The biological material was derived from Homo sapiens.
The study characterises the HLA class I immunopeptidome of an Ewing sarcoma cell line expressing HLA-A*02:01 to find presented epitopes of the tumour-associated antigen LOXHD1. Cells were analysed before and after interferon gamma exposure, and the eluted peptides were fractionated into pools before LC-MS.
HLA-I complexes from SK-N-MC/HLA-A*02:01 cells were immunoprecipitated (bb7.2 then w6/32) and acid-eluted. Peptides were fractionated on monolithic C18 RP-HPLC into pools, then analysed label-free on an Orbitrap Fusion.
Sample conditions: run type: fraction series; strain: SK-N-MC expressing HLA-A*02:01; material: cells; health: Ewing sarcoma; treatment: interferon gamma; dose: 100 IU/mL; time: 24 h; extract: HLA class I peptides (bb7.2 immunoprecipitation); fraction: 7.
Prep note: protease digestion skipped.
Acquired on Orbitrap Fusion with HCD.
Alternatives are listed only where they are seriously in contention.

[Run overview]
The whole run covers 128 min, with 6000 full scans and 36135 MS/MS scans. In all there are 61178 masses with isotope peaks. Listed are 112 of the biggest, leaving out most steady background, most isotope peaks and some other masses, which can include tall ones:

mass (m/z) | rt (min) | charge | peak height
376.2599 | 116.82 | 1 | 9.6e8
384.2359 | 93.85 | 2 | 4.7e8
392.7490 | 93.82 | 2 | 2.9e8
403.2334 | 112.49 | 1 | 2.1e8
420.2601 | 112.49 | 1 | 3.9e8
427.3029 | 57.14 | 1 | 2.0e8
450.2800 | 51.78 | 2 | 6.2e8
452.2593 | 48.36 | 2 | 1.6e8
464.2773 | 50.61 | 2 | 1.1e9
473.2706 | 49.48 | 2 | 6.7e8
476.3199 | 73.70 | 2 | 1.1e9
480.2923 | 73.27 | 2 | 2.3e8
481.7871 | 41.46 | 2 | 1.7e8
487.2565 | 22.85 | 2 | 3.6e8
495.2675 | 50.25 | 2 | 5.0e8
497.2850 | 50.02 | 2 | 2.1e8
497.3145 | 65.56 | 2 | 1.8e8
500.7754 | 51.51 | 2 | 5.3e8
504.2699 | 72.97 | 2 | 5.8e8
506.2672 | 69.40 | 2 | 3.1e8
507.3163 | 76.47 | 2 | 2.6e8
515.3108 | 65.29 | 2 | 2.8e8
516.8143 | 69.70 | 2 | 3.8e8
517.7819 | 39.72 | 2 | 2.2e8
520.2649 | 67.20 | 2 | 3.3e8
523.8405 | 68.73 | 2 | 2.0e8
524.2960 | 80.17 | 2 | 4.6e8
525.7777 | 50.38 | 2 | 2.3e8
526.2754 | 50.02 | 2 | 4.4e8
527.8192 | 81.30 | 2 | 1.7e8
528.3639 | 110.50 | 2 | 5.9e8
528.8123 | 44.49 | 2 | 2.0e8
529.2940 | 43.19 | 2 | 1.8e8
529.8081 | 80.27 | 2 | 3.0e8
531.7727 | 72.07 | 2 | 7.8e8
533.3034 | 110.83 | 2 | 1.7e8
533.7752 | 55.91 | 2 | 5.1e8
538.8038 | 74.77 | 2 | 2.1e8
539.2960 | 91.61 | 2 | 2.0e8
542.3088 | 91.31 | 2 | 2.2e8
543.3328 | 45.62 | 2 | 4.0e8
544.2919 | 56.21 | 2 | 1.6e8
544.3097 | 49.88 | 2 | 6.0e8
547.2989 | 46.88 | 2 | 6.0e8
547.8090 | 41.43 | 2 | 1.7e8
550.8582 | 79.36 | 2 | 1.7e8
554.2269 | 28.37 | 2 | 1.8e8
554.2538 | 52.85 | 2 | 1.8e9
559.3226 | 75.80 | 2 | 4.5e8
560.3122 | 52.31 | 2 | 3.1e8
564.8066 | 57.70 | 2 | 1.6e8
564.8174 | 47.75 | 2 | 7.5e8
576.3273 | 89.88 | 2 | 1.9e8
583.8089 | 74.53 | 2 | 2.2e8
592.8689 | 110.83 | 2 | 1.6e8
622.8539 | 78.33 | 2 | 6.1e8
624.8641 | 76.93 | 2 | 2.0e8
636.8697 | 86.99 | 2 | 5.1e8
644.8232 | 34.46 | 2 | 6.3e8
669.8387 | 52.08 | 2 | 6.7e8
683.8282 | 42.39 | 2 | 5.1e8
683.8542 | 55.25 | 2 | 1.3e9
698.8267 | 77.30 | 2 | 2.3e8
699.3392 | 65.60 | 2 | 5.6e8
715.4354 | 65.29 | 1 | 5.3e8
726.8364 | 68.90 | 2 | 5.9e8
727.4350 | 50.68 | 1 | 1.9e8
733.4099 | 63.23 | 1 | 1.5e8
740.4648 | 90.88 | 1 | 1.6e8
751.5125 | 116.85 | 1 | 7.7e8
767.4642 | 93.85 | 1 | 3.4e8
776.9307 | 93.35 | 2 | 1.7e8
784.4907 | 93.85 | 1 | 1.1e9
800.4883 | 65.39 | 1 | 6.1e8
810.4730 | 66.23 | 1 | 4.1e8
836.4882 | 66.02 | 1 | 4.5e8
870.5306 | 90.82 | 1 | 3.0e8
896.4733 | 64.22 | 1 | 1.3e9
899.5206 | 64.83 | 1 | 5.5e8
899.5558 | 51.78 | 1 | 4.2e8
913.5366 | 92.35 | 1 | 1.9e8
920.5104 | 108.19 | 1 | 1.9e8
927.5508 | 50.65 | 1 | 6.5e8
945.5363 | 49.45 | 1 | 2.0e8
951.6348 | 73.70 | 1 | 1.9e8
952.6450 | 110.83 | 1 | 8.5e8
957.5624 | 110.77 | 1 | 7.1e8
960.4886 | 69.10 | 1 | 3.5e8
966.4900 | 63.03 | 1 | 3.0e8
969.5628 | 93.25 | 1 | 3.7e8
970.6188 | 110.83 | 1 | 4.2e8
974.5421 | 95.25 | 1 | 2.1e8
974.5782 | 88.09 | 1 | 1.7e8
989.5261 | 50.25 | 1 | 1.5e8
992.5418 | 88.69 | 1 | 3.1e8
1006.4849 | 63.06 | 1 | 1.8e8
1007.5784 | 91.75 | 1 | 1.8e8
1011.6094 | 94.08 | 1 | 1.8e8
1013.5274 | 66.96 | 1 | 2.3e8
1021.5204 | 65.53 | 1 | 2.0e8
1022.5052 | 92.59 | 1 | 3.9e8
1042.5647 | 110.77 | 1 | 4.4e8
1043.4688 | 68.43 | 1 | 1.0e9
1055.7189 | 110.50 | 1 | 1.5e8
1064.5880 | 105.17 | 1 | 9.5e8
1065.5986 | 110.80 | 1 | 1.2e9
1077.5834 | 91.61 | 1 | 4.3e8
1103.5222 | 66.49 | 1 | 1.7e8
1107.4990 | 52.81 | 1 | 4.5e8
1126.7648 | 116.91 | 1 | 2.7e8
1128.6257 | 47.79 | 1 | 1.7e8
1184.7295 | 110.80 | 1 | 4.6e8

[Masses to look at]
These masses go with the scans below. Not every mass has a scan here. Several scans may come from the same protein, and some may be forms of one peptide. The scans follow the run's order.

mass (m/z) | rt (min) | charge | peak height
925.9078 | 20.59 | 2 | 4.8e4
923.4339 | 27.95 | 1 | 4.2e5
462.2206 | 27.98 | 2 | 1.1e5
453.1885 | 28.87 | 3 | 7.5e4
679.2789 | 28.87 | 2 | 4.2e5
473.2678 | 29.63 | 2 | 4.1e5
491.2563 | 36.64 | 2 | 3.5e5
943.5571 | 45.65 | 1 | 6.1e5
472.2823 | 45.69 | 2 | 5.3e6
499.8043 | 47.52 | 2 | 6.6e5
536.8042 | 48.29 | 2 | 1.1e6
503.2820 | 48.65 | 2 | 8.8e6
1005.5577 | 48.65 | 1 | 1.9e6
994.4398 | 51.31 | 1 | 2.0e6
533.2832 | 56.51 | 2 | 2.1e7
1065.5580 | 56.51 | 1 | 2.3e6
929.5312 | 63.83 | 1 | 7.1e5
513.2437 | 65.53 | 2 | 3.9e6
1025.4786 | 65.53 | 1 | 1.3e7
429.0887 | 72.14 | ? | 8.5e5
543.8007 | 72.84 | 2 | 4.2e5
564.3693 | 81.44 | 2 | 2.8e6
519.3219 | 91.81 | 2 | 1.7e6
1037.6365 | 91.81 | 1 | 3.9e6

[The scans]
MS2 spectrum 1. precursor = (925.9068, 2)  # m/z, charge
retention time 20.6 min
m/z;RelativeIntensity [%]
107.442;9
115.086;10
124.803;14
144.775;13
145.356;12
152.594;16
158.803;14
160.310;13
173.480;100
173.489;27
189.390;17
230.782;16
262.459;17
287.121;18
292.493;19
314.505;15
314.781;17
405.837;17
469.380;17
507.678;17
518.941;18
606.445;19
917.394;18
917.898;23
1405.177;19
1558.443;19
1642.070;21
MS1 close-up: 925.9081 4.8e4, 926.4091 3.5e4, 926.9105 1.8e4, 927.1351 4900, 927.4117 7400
Peak labels: none made
Call: not identified

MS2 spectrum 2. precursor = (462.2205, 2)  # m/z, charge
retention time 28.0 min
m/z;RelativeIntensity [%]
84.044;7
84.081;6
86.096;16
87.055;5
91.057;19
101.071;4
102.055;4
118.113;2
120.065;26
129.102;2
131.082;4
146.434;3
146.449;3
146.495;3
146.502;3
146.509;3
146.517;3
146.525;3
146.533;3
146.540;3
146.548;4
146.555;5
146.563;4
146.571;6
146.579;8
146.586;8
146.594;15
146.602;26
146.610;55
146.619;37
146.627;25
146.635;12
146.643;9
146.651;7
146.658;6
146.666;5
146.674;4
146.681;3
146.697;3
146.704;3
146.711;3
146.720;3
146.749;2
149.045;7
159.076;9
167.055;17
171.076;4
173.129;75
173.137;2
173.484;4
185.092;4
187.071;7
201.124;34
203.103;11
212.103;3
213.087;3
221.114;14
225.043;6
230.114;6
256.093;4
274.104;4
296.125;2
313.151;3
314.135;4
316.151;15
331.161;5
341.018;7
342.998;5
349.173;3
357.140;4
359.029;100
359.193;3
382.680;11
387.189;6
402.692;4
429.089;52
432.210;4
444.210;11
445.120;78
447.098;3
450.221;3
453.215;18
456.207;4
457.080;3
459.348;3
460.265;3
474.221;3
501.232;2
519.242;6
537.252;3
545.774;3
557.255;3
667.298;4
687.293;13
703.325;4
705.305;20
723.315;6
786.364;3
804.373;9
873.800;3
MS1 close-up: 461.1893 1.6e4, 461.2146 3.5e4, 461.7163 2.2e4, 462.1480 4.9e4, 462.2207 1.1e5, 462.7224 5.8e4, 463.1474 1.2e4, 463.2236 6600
Peak labels: 120.065 y1 +T, 221.114 y2 +T, 349.173 y3 +Q, 450.221 y4 +T, 537.252 y5 +S, 723.315 y7 +DA, 201.124 b2 +SL, 316.151 b3 +D, 387.189 b4 +A, 474.221 b5 +S, 703.325 b7 +TQ, 804.373 b8 +T, 102.055 y1-H2O, 203.103 y2-H2O, 331.161 y3-H2O, 432.210 y4-H2O, 519.242 y5-H2O, 705.305 y7-H2O, 456.207 b5-H2O, 557.255 b6-H2O, 786.364 b8-H2O, 173.129 a2, 359.193 a4, 453.215 precursor-H2O(2+), 256.093 internal DAS-H2O, 274.104 internal DAS, 84.044 Imm-Q-NH3, 86.096 Imm-L/I, 101.071 Imm-Q
Call: SLDASTQTT
ID confidence: near certain, 99%

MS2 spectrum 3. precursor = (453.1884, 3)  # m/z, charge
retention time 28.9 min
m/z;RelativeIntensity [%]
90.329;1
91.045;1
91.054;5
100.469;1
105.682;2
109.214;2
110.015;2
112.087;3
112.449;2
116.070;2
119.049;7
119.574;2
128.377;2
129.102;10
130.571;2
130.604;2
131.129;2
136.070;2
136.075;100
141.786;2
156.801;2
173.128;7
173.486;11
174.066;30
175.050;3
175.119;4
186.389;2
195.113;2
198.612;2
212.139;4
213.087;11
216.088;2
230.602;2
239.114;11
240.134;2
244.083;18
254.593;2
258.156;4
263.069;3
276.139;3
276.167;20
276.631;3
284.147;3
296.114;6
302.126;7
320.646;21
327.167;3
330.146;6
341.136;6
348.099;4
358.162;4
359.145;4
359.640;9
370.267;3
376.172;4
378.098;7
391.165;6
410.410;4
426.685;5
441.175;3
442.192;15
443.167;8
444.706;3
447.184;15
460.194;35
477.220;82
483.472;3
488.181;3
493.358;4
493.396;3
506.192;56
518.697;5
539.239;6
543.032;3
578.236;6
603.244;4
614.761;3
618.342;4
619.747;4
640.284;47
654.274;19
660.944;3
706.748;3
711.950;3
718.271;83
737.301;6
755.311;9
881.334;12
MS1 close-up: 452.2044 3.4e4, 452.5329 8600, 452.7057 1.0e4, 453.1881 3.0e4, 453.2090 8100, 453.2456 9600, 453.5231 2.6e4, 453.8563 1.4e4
Peak labels: 477.220 y4, 640.284 y5 +Y, 755.311 y6 +D, 506.192 b4, 603.244 b5 +P, 718.271 b6 +D, 881.334 b7 +Y, 737.301 y6-H2O, 442.192 b4-CH4SO, 488.181 b4-H2O, 654.274 b6-CH4SO, 447.184 precursor-H2O(3+), 213.087 internal PD, 358.162 internal DLE, 136.075 Imm-Y
Call: M(+15.99)TEQPDYDLET
ID confidence: very likely, 90%

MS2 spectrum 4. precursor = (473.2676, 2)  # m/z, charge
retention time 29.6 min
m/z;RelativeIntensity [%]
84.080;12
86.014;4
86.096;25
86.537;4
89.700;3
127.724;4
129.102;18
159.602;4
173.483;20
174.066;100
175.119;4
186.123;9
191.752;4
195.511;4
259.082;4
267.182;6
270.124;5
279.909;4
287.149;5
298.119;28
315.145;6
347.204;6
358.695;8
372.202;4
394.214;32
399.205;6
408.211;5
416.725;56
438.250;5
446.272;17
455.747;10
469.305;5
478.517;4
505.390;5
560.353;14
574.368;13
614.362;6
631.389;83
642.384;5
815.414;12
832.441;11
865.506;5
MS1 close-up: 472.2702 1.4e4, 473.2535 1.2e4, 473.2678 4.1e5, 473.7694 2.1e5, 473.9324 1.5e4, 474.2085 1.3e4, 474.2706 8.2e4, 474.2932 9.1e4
Peak labels: none made
Call: unassigned

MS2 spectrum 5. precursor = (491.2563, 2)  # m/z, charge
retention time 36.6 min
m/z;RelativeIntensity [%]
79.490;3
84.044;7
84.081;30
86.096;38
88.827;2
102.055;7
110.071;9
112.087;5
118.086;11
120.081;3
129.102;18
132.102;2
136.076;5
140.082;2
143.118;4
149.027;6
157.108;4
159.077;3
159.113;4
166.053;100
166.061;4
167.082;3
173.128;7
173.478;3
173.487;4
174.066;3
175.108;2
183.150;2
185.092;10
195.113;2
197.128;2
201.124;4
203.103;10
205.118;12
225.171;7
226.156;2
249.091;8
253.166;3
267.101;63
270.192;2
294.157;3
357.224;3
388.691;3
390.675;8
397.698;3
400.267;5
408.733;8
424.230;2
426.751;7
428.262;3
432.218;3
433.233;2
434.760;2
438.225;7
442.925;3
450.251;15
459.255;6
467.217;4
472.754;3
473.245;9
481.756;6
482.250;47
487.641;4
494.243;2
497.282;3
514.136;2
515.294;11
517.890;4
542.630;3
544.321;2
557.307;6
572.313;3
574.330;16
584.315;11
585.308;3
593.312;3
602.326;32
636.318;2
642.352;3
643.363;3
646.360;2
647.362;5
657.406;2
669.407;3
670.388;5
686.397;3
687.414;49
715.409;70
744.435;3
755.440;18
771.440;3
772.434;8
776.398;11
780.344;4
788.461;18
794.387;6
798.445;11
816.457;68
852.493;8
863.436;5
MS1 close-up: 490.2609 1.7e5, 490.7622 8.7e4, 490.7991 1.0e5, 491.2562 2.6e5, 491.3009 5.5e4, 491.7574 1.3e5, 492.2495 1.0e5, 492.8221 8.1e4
Peak labels: 166.053 y1 +M(+15.99), 267.101 y2 +T, 467.217 y4 +SL, 270.192 b2 +RL, 357.224 b3 +S, 428.262 b4 +A, 515.294 b5 +S, 602.326 b6 +S, 715.409 b7 +L, 816.457 b8 +T, 408.733 b8(2+), 102.055 y1-CH4SO, 203.103 y2-CH4SO, 249.091 y2-H2O, 253.166 b2-NH3, 497.282 b5-H2O, 584.315 b6-H2O, 798.445 b8-H2O, 400.267 a4, 574.330 a6, 687.414 a7, 788.461 a8, 459.255 precursor-CH4SO(2+), 482.250 precursor-H2O(2+), 159.077 internal SA, 173.128 internal LS-CO, 201.124 internal LS, 86.096 Imm-L/I, 112.087 Imm-R-NH3
Call: RLSASSLTM(+15.99)
ID confidence: near certain, 99%

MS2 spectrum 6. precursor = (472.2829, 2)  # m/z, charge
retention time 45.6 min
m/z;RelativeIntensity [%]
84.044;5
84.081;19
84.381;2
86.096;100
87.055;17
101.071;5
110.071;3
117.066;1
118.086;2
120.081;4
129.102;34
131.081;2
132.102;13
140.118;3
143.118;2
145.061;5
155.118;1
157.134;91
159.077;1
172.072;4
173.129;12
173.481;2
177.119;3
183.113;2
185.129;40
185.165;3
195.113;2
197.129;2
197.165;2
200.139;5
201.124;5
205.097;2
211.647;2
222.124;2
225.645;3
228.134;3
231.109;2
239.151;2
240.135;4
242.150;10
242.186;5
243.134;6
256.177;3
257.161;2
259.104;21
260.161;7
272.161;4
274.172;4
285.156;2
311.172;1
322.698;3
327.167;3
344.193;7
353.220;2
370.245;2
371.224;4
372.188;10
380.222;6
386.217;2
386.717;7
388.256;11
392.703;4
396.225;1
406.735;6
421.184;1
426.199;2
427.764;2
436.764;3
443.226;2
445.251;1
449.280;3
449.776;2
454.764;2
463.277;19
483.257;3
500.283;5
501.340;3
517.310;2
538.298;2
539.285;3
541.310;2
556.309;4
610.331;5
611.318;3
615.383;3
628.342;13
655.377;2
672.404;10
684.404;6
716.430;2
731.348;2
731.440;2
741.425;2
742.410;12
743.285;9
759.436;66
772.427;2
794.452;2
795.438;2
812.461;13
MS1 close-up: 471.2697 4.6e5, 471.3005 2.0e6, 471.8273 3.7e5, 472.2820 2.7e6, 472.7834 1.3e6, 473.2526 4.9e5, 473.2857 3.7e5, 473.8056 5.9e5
Peak labels: 132.102 y1 +L, 260.161 y2 +Q, 388.256 y3 +K, 501.340 y4 +L, 615.383 y5 +N, 672.404 y6 +G, 759.436 y7 +S, 380.222 y7(2+), 436.764 y8(2+) +L, 185.129 b2 +AL, 272.161 b3 +S, 443.226 b5 +GN, 556.309 b6 +L, 684.404 b7 +K, 812.461 b8 +Q, 406.735 b8(2+), 242.150 y2-H2O, 243.134 y2-NH3, 370.245 y3-H2O, 655.377 y6-NH3, 741.425 y7-H2O, 742.410 y7-NH3, 311.172 b4-H2O, 426.199 b5-NH3, 538.298 b6-H2O, 539.285 b6-NH3, 794.452 b8-H2O, 795.438 b8-NH3, 157.134 a2, 463.277 precursor-H2O(2+), 117.066 internal SG-CO, 145.061 internal SG, 172.072 internal GN, 173.129 internal LS-CO, 183.113 internal LS-H2O, 200.139 internal NL-CO, 201.124 internal LS, 228.134 internal NL, 242.186 internal LK, 257.161 internal KQ, 259.104 internal SGN, 285.156 internal GNL, 372.188 internal LSGN, 84.044 Imm-Q-NH3, 84.081 Imm-K-NH3, 86.096 Imm-L/I, 87.055 Imm-N, 101.071 Imm-Q
Call: ALSGNLKQL
ID confidence: near certain, 99%

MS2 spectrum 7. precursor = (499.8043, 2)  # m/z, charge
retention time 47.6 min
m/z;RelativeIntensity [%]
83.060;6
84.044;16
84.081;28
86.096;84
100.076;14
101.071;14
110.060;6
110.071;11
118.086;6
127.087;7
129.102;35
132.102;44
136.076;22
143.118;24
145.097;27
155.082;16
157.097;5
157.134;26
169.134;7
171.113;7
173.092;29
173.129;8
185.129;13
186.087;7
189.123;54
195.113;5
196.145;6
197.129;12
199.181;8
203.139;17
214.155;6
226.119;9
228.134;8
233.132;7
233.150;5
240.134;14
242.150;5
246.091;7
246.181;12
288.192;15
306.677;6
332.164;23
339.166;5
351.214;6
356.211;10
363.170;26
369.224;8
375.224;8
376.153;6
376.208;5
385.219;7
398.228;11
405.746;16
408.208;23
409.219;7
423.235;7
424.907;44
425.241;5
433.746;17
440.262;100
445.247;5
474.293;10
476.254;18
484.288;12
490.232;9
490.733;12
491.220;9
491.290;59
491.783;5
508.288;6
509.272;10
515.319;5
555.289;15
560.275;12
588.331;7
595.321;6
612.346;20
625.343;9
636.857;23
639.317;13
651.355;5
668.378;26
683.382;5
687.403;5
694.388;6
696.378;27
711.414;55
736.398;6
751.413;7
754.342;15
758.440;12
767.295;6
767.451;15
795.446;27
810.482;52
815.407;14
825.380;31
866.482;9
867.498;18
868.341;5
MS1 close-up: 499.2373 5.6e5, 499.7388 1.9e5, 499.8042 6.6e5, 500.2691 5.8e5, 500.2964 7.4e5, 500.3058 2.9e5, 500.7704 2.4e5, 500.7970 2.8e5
Peak labels: 132.102 y1 +L, 189.123 y2 +G, 288.192 y3 +V, 515.319 y5 +QV, 385.219 b3 +KQQ, 484.288 b4 +V, 612.346 b5 +Q, 306.677 b5(2+), 711.414 b6 +V, 356.211 b6(2+), 810.482 b7 +V, 405.746 b7(2+), 867.498 b8 +G, 171.113 y2-H2O, 240.134 b2-NH3, 595.321 b5-NH3, 694.388 b6-NH3, 491.290 precursor-NH3(2+), 84.044 Imm-Q-NH3, 84.081 Imm-K-NH3, 86.096 Imm-L/I, 101.071 Imm-Q
Call: KQQVQVVGL
ID confidence: near certain, 99%

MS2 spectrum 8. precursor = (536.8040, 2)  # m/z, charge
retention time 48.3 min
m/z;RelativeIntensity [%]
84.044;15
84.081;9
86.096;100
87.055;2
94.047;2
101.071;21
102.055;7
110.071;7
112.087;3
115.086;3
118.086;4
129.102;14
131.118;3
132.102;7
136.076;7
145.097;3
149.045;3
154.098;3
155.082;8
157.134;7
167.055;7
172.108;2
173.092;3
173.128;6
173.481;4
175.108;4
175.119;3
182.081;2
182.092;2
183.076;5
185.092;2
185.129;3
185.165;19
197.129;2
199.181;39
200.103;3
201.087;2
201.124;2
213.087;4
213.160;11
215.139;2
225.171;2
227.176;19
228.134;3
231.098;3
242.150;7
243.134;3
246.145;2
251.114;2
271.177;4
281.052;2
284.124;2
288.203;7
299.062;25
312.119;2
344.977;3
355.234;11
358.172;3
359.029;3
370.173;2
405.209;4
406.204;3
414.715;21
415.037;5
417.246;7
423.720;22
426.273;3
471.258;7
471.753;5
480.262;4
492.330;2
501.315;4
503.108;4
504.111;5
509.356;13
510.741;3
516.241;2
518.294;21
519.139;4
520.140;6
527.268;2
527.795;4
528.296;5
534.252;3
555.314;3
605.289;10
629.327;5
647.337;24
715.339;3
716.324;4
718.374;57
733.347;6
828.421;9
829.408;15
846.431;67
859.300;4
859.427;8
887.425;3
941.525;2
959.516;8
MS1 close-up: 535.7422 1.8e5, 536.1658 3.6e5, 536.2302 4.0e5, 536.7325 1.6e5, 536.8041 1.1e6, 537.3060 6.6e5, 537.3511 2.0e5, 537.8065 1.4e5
Peak labels: 132.102 y1 +L, 288.203 y2 +R, 417.246 y3 +E, 518.294 y4 +T, 647.337 y5 +E, 718.374 y6 +A, 846.431 y7 +Q, 423.720 y7(2+), 959.516 y8 +L, 480.262 y8(2+), 227.176 b2 +LL, 355.234 b3 +Q, 426.273 b4 +A, 555.314 b5 +E, 471.258 b8(2+) +TER, 271.177 y2-NH3, 629.327 y5-H2O, 828.421 y7-H2O, 829.408 y7-NH3, 414.715 y7-H2O(2+), 471.753 y8-NH3(2+), 199.181 a2, 527.795 precursor-H2O(2+), 528.296 precursor-NH3(2+), 172.108 internal QA-CO, 173.092 internal AE-CO, 183.076 internal AE-H2O, 200.103 internal QA, 201.087 internal AE, 213.087 internal ET-H2O, 231.098 internal ET, 242.150 internal LQ, 516.241 internal ETER, 84.044 Imm-E-H2O, 86.096 Imm-L/I, 101.071 Imm-Q, 102.055 Imm-E, 112.087 Imm-R-NH3
Call: LLQAETERL
ID confidence: near certain, 99%

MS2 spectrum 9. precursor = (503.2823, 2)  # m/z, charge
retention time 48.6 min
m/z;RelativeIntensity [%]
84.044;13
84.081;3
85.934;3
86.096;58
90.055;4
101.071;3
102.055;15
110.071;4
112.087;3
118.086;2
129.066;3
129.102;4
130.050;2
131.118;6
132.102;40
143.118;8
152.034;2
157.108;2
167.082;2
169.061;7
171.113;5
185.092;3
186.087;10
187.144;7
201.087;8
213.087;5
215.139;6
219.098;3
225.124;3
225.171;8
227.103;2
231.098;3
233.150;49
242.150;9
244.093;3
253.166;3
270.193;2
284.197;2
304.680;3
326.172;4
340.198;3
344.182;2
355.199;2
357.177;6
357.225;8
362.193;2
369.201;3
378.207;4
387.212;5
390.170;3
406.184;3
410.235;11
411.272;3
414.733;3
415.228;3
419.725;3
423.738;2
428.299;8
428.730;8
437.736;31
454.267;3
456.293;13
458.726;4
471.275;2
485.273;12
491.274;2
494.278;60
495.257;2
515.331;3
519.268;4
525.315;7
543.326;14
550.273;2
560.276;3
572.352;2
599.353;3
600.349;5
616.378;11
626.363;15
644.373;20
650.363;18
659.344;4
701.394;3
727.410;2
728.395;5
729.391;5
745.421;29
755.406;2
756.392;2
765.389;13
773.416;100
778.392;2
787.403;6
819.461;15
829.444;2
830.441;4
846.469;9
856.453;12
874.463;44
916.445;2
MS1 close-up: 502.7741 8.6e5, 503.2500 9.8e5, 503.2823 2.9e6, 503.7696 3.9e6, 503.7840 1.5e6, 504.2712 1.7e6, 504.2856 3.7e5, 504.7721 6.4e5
Peak labels: 132.102 y1 +L, 233.150 y2 +T, 362.193 y3 +E, 550.273 y5 +ST, 270.193 b2 +RL, 357.225 b3 +S, 456.293 b4 +V, 543.326 b5 +S, 644.373 b6 +T, 773.416 b7 +E, 387.212 b7(2+), 874.463 b8 +T, 437.736 b8(2+), 215.139 y2-H2O, 344.182 y3-H2O, 253.166 b2-NH3, 340.198 b3-NH3, 525.315 b5-H2O, 626.363 b6-H2O, 755.406 b7-H2O, 756.392 b7-NH3, 378.207 b7-H2O(2+), 856.453 b8-H2O, 428.730 b8-H2O(2+), 428.299 a4, 515.331 a5, 616.378 a6, 745.421 a7, 846.469 a8, 494.278 precursor-H2O(2+), 213.087 internal TE-H2O, 231.098 internal TE, 84.044 Imm-E-H2O, 86.096 Imm-L/I, 102.055 Imm-E, 112.087 Imm-R-NH3
Call: RLSVSTETL
ID confidence: near certain, 99%

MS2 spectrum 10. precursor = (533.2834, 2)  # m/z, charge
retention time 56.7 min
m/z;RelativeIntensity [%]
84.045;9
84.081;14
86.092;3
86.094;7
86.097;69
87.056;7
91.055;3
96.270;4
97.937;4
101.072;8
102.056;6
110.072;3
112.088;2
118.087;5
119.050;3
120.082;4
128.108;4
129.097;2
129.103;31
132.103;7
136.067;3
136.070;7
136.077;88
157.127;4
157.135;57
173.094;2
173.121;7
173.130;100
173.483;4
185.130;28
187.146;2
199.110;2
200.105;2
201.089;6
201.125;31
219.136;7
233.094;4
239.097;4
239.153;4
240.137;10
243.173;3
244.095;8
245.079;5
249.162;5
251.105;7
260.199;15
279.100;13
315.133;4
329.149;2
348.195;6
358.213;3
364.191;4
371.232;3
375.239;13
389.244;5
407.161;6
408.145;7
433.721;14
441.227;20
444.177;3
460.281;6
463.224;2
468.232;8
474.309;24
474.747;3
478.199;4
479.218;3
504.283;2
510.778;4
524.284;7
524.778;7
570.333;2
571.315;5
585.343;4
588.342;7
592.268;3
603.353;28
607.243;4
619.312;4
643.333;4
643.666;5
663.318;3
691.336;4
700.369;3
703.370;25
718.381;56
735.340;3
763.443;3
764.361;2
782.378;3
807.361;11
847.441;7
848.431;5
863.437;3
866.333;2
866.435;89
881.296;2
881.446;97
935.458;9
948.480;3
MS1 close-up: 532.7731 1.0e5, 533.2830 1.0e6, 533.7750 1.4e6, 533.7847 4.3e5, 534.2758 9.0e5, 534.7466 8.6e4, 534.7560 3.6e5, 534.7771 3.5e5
Peak labels: 118.087 y1 +V, 219.136 y2 +T, 375.239 y3 +R, 474.309 y4 +V, 603.353 y5 +E, 718.381 y6 +D, 881.446 y7 +Y, 441.227 y7(2+), 185.130 b2 +AL, 348.195 b3 +Y, 463.224 b4 +D, 592.268 b5 +E, 691.336 b6 +V, 847.441 b7 +R, 948.480 b8 +T, 474.747 b8(2+), 201.125 y2-H2O, 358.213 y3-NH3, 585.343 y5-H2O, 700.369 y6-H2O, 863.437 y7-H2O, 157.135 a2, 524.284 precursor-H2O(2+), 524.778 precursor-NH3(2+), 245.079 internal DE, 251.105 internal YD-CO, 279.100 internal YD, 408.145 internal YDE, 84.045 Imm-E-H2O, 86.097 Imm-L/I, 102.056 Imm-E, 112.088 Imm-R-NH3, 136.077 Imm-Y
Call: ALYDEVRTV
ID confidence: near certain, 99%
Likely interfering peptide: SLYDQAEKL, 2+, precursor 533.78. Ions: 132.103 y1, 260.199 y2, 364.191 b3, 389.244 y3, 460.281 y4, 479.218 b4, 588.342 y5, 703.370 y6, 807.361 b7, 866.435 y7, 935.458 b8

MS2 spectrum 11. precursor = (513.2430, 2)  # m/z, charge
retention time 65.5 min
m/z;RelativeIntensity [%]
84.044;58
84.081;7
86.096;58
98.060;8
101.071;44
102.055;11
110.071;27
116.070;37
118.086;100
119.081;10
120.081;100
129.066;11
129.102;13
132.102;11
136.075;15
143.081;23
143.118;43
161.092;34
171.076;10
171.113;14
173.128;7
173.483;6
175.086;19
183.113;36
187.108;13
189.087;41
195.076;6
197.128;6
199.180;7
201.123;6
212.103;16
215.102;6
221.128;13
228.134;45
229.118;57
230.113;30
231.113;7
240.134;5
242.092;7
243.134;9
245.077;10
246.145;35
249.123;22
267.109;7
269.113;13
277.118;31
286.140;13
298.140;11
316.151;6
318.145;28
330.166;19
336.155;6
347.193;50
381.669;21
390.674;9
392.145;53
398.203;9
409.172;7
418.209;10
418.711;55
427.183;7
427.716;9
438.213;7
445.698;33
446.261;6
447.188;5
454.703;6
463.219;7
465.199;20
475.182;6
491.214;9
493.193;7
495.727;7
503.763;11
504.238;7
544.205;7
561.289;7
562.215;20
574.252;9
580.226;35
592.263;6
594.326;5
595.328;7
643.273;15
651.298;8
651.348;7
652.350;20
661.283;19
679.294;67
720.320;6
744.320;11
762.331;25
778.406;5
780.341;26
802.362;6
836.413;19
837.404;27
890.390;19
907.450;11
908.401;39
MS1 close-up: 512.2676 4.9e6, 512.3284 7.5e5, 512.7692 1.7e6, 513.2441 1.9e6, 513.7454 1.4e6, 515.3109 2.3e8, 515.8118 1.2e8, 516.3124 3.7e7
Peak labels: 118.086 y1 +V, 246.145 y2 +Q, 347.193 y3 +T, 446.261 y4 +V, 561.289 y5 +D, 837.404 y7 +FE, 189.087 b2 +ST, 336.155 b3 +F, 465.199 b4 +E, 580.226 b5 +D, 679.294 b6 +V, 780.341 b7 +T, 908.401 b8 +Q, 228.134 y2-H2O, 229.118 y2-NH3, 330.166 y3-NH3, 171.076 b2-H2O, 318.145 b3-H2O, 447.188 b4-H2O, 562.215 b5-H2O, 661.283 b6-H2O, 762.331 b7-H2O, 890.390 b8-H2O, 161.092 a2, 651.298 a6, 504.238 precursor-H2O(2+), 173.128 internal VT-CO, 183.113 internal VT-H2O, 187.108 internal DV-CO, 201.123 internal VT, 212.103 internal TQ-H2O, 215.102 internal DV, 221.128 internal TF-CO, 230.113 internal TQ, 231.113 internal TF-H2O, 245.077 internal ED, 249.123 internal TF, 277.118 internal FE, 298.140 internal DVT-H2O, 316.151 internal DVT, 392.145 internal FED, 491.214 internal FEDV, 493.193 internal TFED, 84.044 Imm-E-H2O, 101.071 Imm-Q, 102.055 Imm-E, 120.081 Imm-F
Call: STFEDVTQV
ID confidence: near certain, 99%

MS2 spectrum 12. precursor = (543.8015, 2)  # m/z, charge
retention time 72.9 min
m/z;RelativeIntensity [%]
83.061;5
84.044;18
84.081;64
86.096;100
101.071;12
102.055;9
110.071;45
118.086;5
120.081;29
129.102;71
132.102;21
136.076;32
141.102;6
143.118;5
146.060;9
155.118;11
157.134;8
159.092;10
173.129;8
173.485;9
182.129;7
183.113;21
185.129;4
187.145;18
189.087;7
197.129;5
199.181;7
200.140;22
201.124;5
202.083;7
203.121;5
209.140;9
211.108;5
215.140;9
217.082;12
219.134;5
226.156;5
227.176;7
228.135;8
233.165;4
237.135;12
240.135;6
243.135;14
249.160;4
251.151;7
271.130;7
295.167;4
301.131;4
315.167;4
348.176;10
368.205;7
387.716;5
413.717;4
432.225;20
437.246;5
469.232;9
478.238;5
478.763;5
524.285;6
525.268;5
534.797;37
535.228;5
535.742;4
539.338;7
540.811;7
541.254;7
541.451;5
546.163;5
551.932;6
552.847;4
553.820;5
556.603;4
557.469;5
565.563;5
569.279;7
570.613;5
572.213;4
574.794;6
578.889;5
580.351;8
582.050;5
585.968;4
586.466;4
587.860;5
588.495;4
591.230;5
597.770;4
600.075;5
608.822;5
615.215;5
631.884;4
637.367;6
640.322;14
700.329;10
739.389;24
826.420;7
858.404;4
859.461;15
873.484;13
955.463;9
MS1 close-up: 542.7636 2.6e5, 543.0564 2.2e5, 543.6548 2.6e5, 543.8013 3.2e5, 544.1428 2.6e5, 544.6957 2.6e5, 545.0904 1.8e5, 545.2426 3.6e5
Peak labels: 132.102 y1 +L, 295.167 y2 +Y, 432.225 y3 +H, 228.135 b2 +QV, 315.167 b3 +S, 211.108 b2-NH3, 524.285 b5-H2O, 525.268 b5-NH3, 637.367 b6-H2O, 387.716 b7-H2O(2+), 101.071 a1, 200.140 a2, 534.797 precursor-H2O(2+), 84.044 Imm-Q-NH3, 86.096 Imm-L/I, 110.071 Imm-H, 136.076 Imm-Y
Call: QVSNLIHYL
ID confidence: toss-up, 60%
Other contenders: none of these (toss-up, 40%)

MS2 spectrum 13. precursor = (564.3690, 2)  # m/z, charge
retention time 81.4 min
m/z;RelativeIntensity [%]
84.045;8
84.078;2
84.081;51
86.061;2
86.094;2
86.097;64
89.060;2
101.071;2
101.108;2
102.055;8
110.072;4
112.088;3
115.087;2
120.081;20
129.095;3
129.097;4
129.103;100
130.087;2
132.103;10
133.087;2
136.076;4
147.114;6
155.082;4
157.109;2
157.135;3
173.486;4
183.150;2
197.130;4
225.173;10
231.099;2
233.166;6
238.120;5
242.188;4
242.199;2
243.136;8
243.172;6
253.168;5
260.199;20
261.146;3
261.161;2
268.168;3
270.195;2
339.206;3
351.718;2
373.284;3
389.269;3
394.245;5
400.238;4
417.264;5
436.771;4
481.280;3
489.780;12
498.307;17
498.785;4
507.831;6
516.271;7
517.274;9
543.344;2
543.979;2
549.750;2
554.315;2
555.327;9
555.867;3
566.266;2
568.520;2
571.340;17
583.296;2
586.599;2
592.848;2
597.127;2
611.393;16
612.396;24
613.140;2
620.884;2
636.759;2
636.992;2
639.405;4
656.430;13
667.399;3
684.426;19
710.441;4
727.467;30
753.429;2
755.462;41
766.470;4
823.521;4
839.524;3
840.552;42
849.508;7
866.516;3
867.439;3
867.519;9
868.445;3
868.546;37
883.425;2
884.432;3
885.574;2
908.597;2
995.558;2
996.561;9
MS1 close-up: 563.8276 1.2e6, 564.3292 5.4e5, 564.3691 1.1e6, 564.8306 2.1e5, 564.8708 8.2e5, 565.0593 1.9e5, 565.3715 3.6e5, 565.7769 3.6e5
Peak labels: 132.103 y1 +I, 260.199 y2 +K, 373.284 y3 +I, 270.195 b2 +RL, 417.264 b3 +F, 571.340 b5 +PG, 684.426 b6 +L, 755.462 b7 +A, 868.546 b8 +I, 242.188 y2-H2O, 243.172 y2-NH3, 253.168 b2-NH3, 400.238 b3-NH3, 554.315 b5-NH3, 667.399 b6-NH3, 242.199 a2, 389.269 a3, 543.344 a5, 656.430 a6, 727.467 a7, 840.552 a8, 268.168 internal PGL, 339.206 internal PGLA, 84.081 Imm-K-NH3, 86.097 Imm-L/I, 101.108 Imm-K, 112.088 Imm-R-NH3, 120.081 Imm-F
Call: RLFPGLAIKI
ID confidence: near certain, 99%
Likely interfering peptide: RLIDLPGTEL, 2+, precursor 563.83. Ions: 261.146 y2, 498.307 b4, 516.271 y5, 611.393 b5, 866.516 b8, 995.558 b9

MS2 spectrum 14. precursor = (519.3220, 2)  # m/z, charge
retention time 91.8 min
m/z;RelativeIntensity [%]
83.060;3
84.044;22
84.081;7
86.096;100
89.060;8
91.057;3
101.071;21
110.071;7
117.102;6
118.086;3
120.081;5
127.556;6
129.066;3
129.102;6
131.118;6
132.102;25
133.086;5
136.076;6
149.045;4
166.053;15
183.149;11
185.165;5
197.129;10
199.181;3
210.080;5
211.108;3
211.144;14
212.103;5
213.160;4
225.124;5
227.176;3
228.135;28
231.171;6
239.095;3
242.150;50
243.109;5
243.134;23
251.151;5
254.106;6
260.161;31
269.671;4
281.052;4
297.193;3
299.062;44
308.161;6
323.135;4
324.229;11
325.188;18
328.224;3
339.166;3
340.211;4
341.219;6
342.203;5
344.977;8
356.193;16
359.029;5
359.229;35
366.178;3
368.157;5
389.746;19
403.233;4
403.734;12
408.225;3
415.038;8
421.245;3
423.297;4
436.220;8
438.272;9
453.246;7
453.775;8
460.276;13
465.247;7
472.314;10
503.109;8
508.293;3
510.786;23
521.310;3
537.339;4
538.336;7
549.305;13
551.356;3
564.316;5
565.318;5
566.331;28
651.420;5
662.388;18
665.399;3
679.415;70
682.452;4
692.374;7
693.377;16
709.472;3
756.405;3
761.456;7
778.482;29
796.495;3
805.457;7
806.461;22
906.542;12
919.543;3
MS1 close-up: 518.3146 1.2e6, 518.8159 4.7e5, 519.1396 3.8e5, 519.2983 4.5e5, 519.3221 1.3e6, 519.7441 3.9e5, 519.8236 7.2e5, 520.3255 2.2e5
Peak labels: 132.102 y1 +L, 260.161 y2 +Q, 359.229 y3 +V, 472.314 y4 +I, 682.452 y6 +PI, 796.495 y7 +N, 242.150 b2 +LQ, 356.193 b3 +N, 453.246 b4 +P, 566.331 b5 +I, 679.415 b6 +I, 778.482 b7 +V, 906.542 b8 +Q, 243.134 y2-NH3, 341.219 y3-H2O, 342.203 y3-NH3, 225.124 b2-NH3, 339.166 b3-NH3, 436.220 b4-NH3, 549.305 b5-NH3, 662.388 b6-NH3, 761.456 b7-NH3, 538.336 a5, 651.420 a6, 183.149 internal PI-CO, 185.165 internal IV-CO, 199.181 internal II-CO, 211.144 internal PI, 212.103 internal NP, 213.160 internal IV, 227.176 internal II, 228.135 internal VQ, 243.109 internal QN, 324.229 internal PII, 325.188 internal NPI, 423.297 internal PIIV, 438.272 internal NPII, 551.356 internal PIIVQ, 84.044 Imm-Q-NH3, 86.096 Imm-L/I, 101.071 Imm-Q
Call: LQNPIIVQL
ID confidence: near certain, 99%

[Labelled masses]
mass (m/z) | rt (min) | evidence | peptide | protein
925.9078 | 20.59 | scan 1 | unknown | -
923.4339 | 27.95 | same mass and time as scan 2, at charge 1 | SLDASTQTT | PCBP1
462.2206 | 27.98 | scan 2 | SLDASTQTT | PCBP1
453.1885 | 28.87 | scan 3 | M(+15.99)TEQPDYDLET | KIF2C
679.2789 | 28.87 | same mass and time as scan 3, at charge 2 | M(+15.99)TEQPDYDLET | KIF2C
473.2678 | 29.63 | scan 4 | unknown | -
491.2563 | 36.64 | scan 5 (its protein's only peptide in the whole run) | RLSASSLTM(+15.99) | HNRNPU (rests on one peptide)
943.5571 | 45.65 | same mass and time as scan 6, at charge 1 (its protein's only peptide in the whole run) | ALSGNLKQL | NUP107 (rests on one peptide)
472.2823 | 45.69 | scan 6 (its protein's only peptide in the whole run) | ALSGNLKQL | NUP107 (rests on one peptide)
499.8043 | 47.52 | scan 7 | KQQVQVVGL | KIF2C (or a close relative)
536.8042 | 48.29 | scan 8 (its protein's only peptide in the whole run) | LLQAETERL | DLGAP4 (rests on one peptide)
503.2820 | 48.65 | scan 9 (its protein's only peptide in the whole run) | RLSVSTETL | LRRC58 (rests on one peptide)
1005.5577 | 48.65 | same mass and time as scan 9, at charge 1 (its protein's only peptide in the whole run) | RLSVSTETL | LRRC58 (rests on one peptide)
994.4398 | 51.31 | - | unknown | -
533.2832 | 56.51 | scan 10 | ALYDEVRTV | SMCHD1
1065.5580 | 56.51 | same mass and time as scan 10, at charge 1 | ALYDEVRTV | SMCHD1
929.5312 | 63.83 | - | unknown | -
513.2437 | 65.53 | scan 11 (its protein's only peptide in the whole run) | STFEDVTQV | CTTN (rests on one peptide)
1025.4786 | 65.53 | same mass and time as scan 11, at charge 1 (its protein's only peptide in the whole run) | STFEDVTQV | CTTN (rests on one peptide)
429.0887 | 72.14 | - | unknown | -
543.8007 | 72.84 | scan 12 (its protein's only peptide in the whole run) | QVSNLIHYL (uncertain) | NCEH1, if the peptide is right (rests on one peptide)
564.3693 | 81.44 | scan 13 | RLFPGLAIKI | KIF2C
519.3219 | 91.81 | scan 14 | LQNPIIVQL | SMCHD1
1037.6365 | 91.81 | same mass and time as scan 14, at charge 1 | LQNPIIVQL | SMCHD1

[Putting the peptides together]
- Scans 3, 7 and 13: 3 peptides of Kinesin-like protein KIF2C (KIF2C, Q99661). These scans cover residues 10-19, 426-434 and 668-678 of its 725 residues. 1 of the peptides could also come from a close relative.
- Scans 10 and 14: 2 peptides of Structural maintenance of chromosomes flexible hinge domain-containing protein 1 (SMCHD1, A6NHR9). These scans cover residues 656-664 and 1277-1285 of its 2005 residues.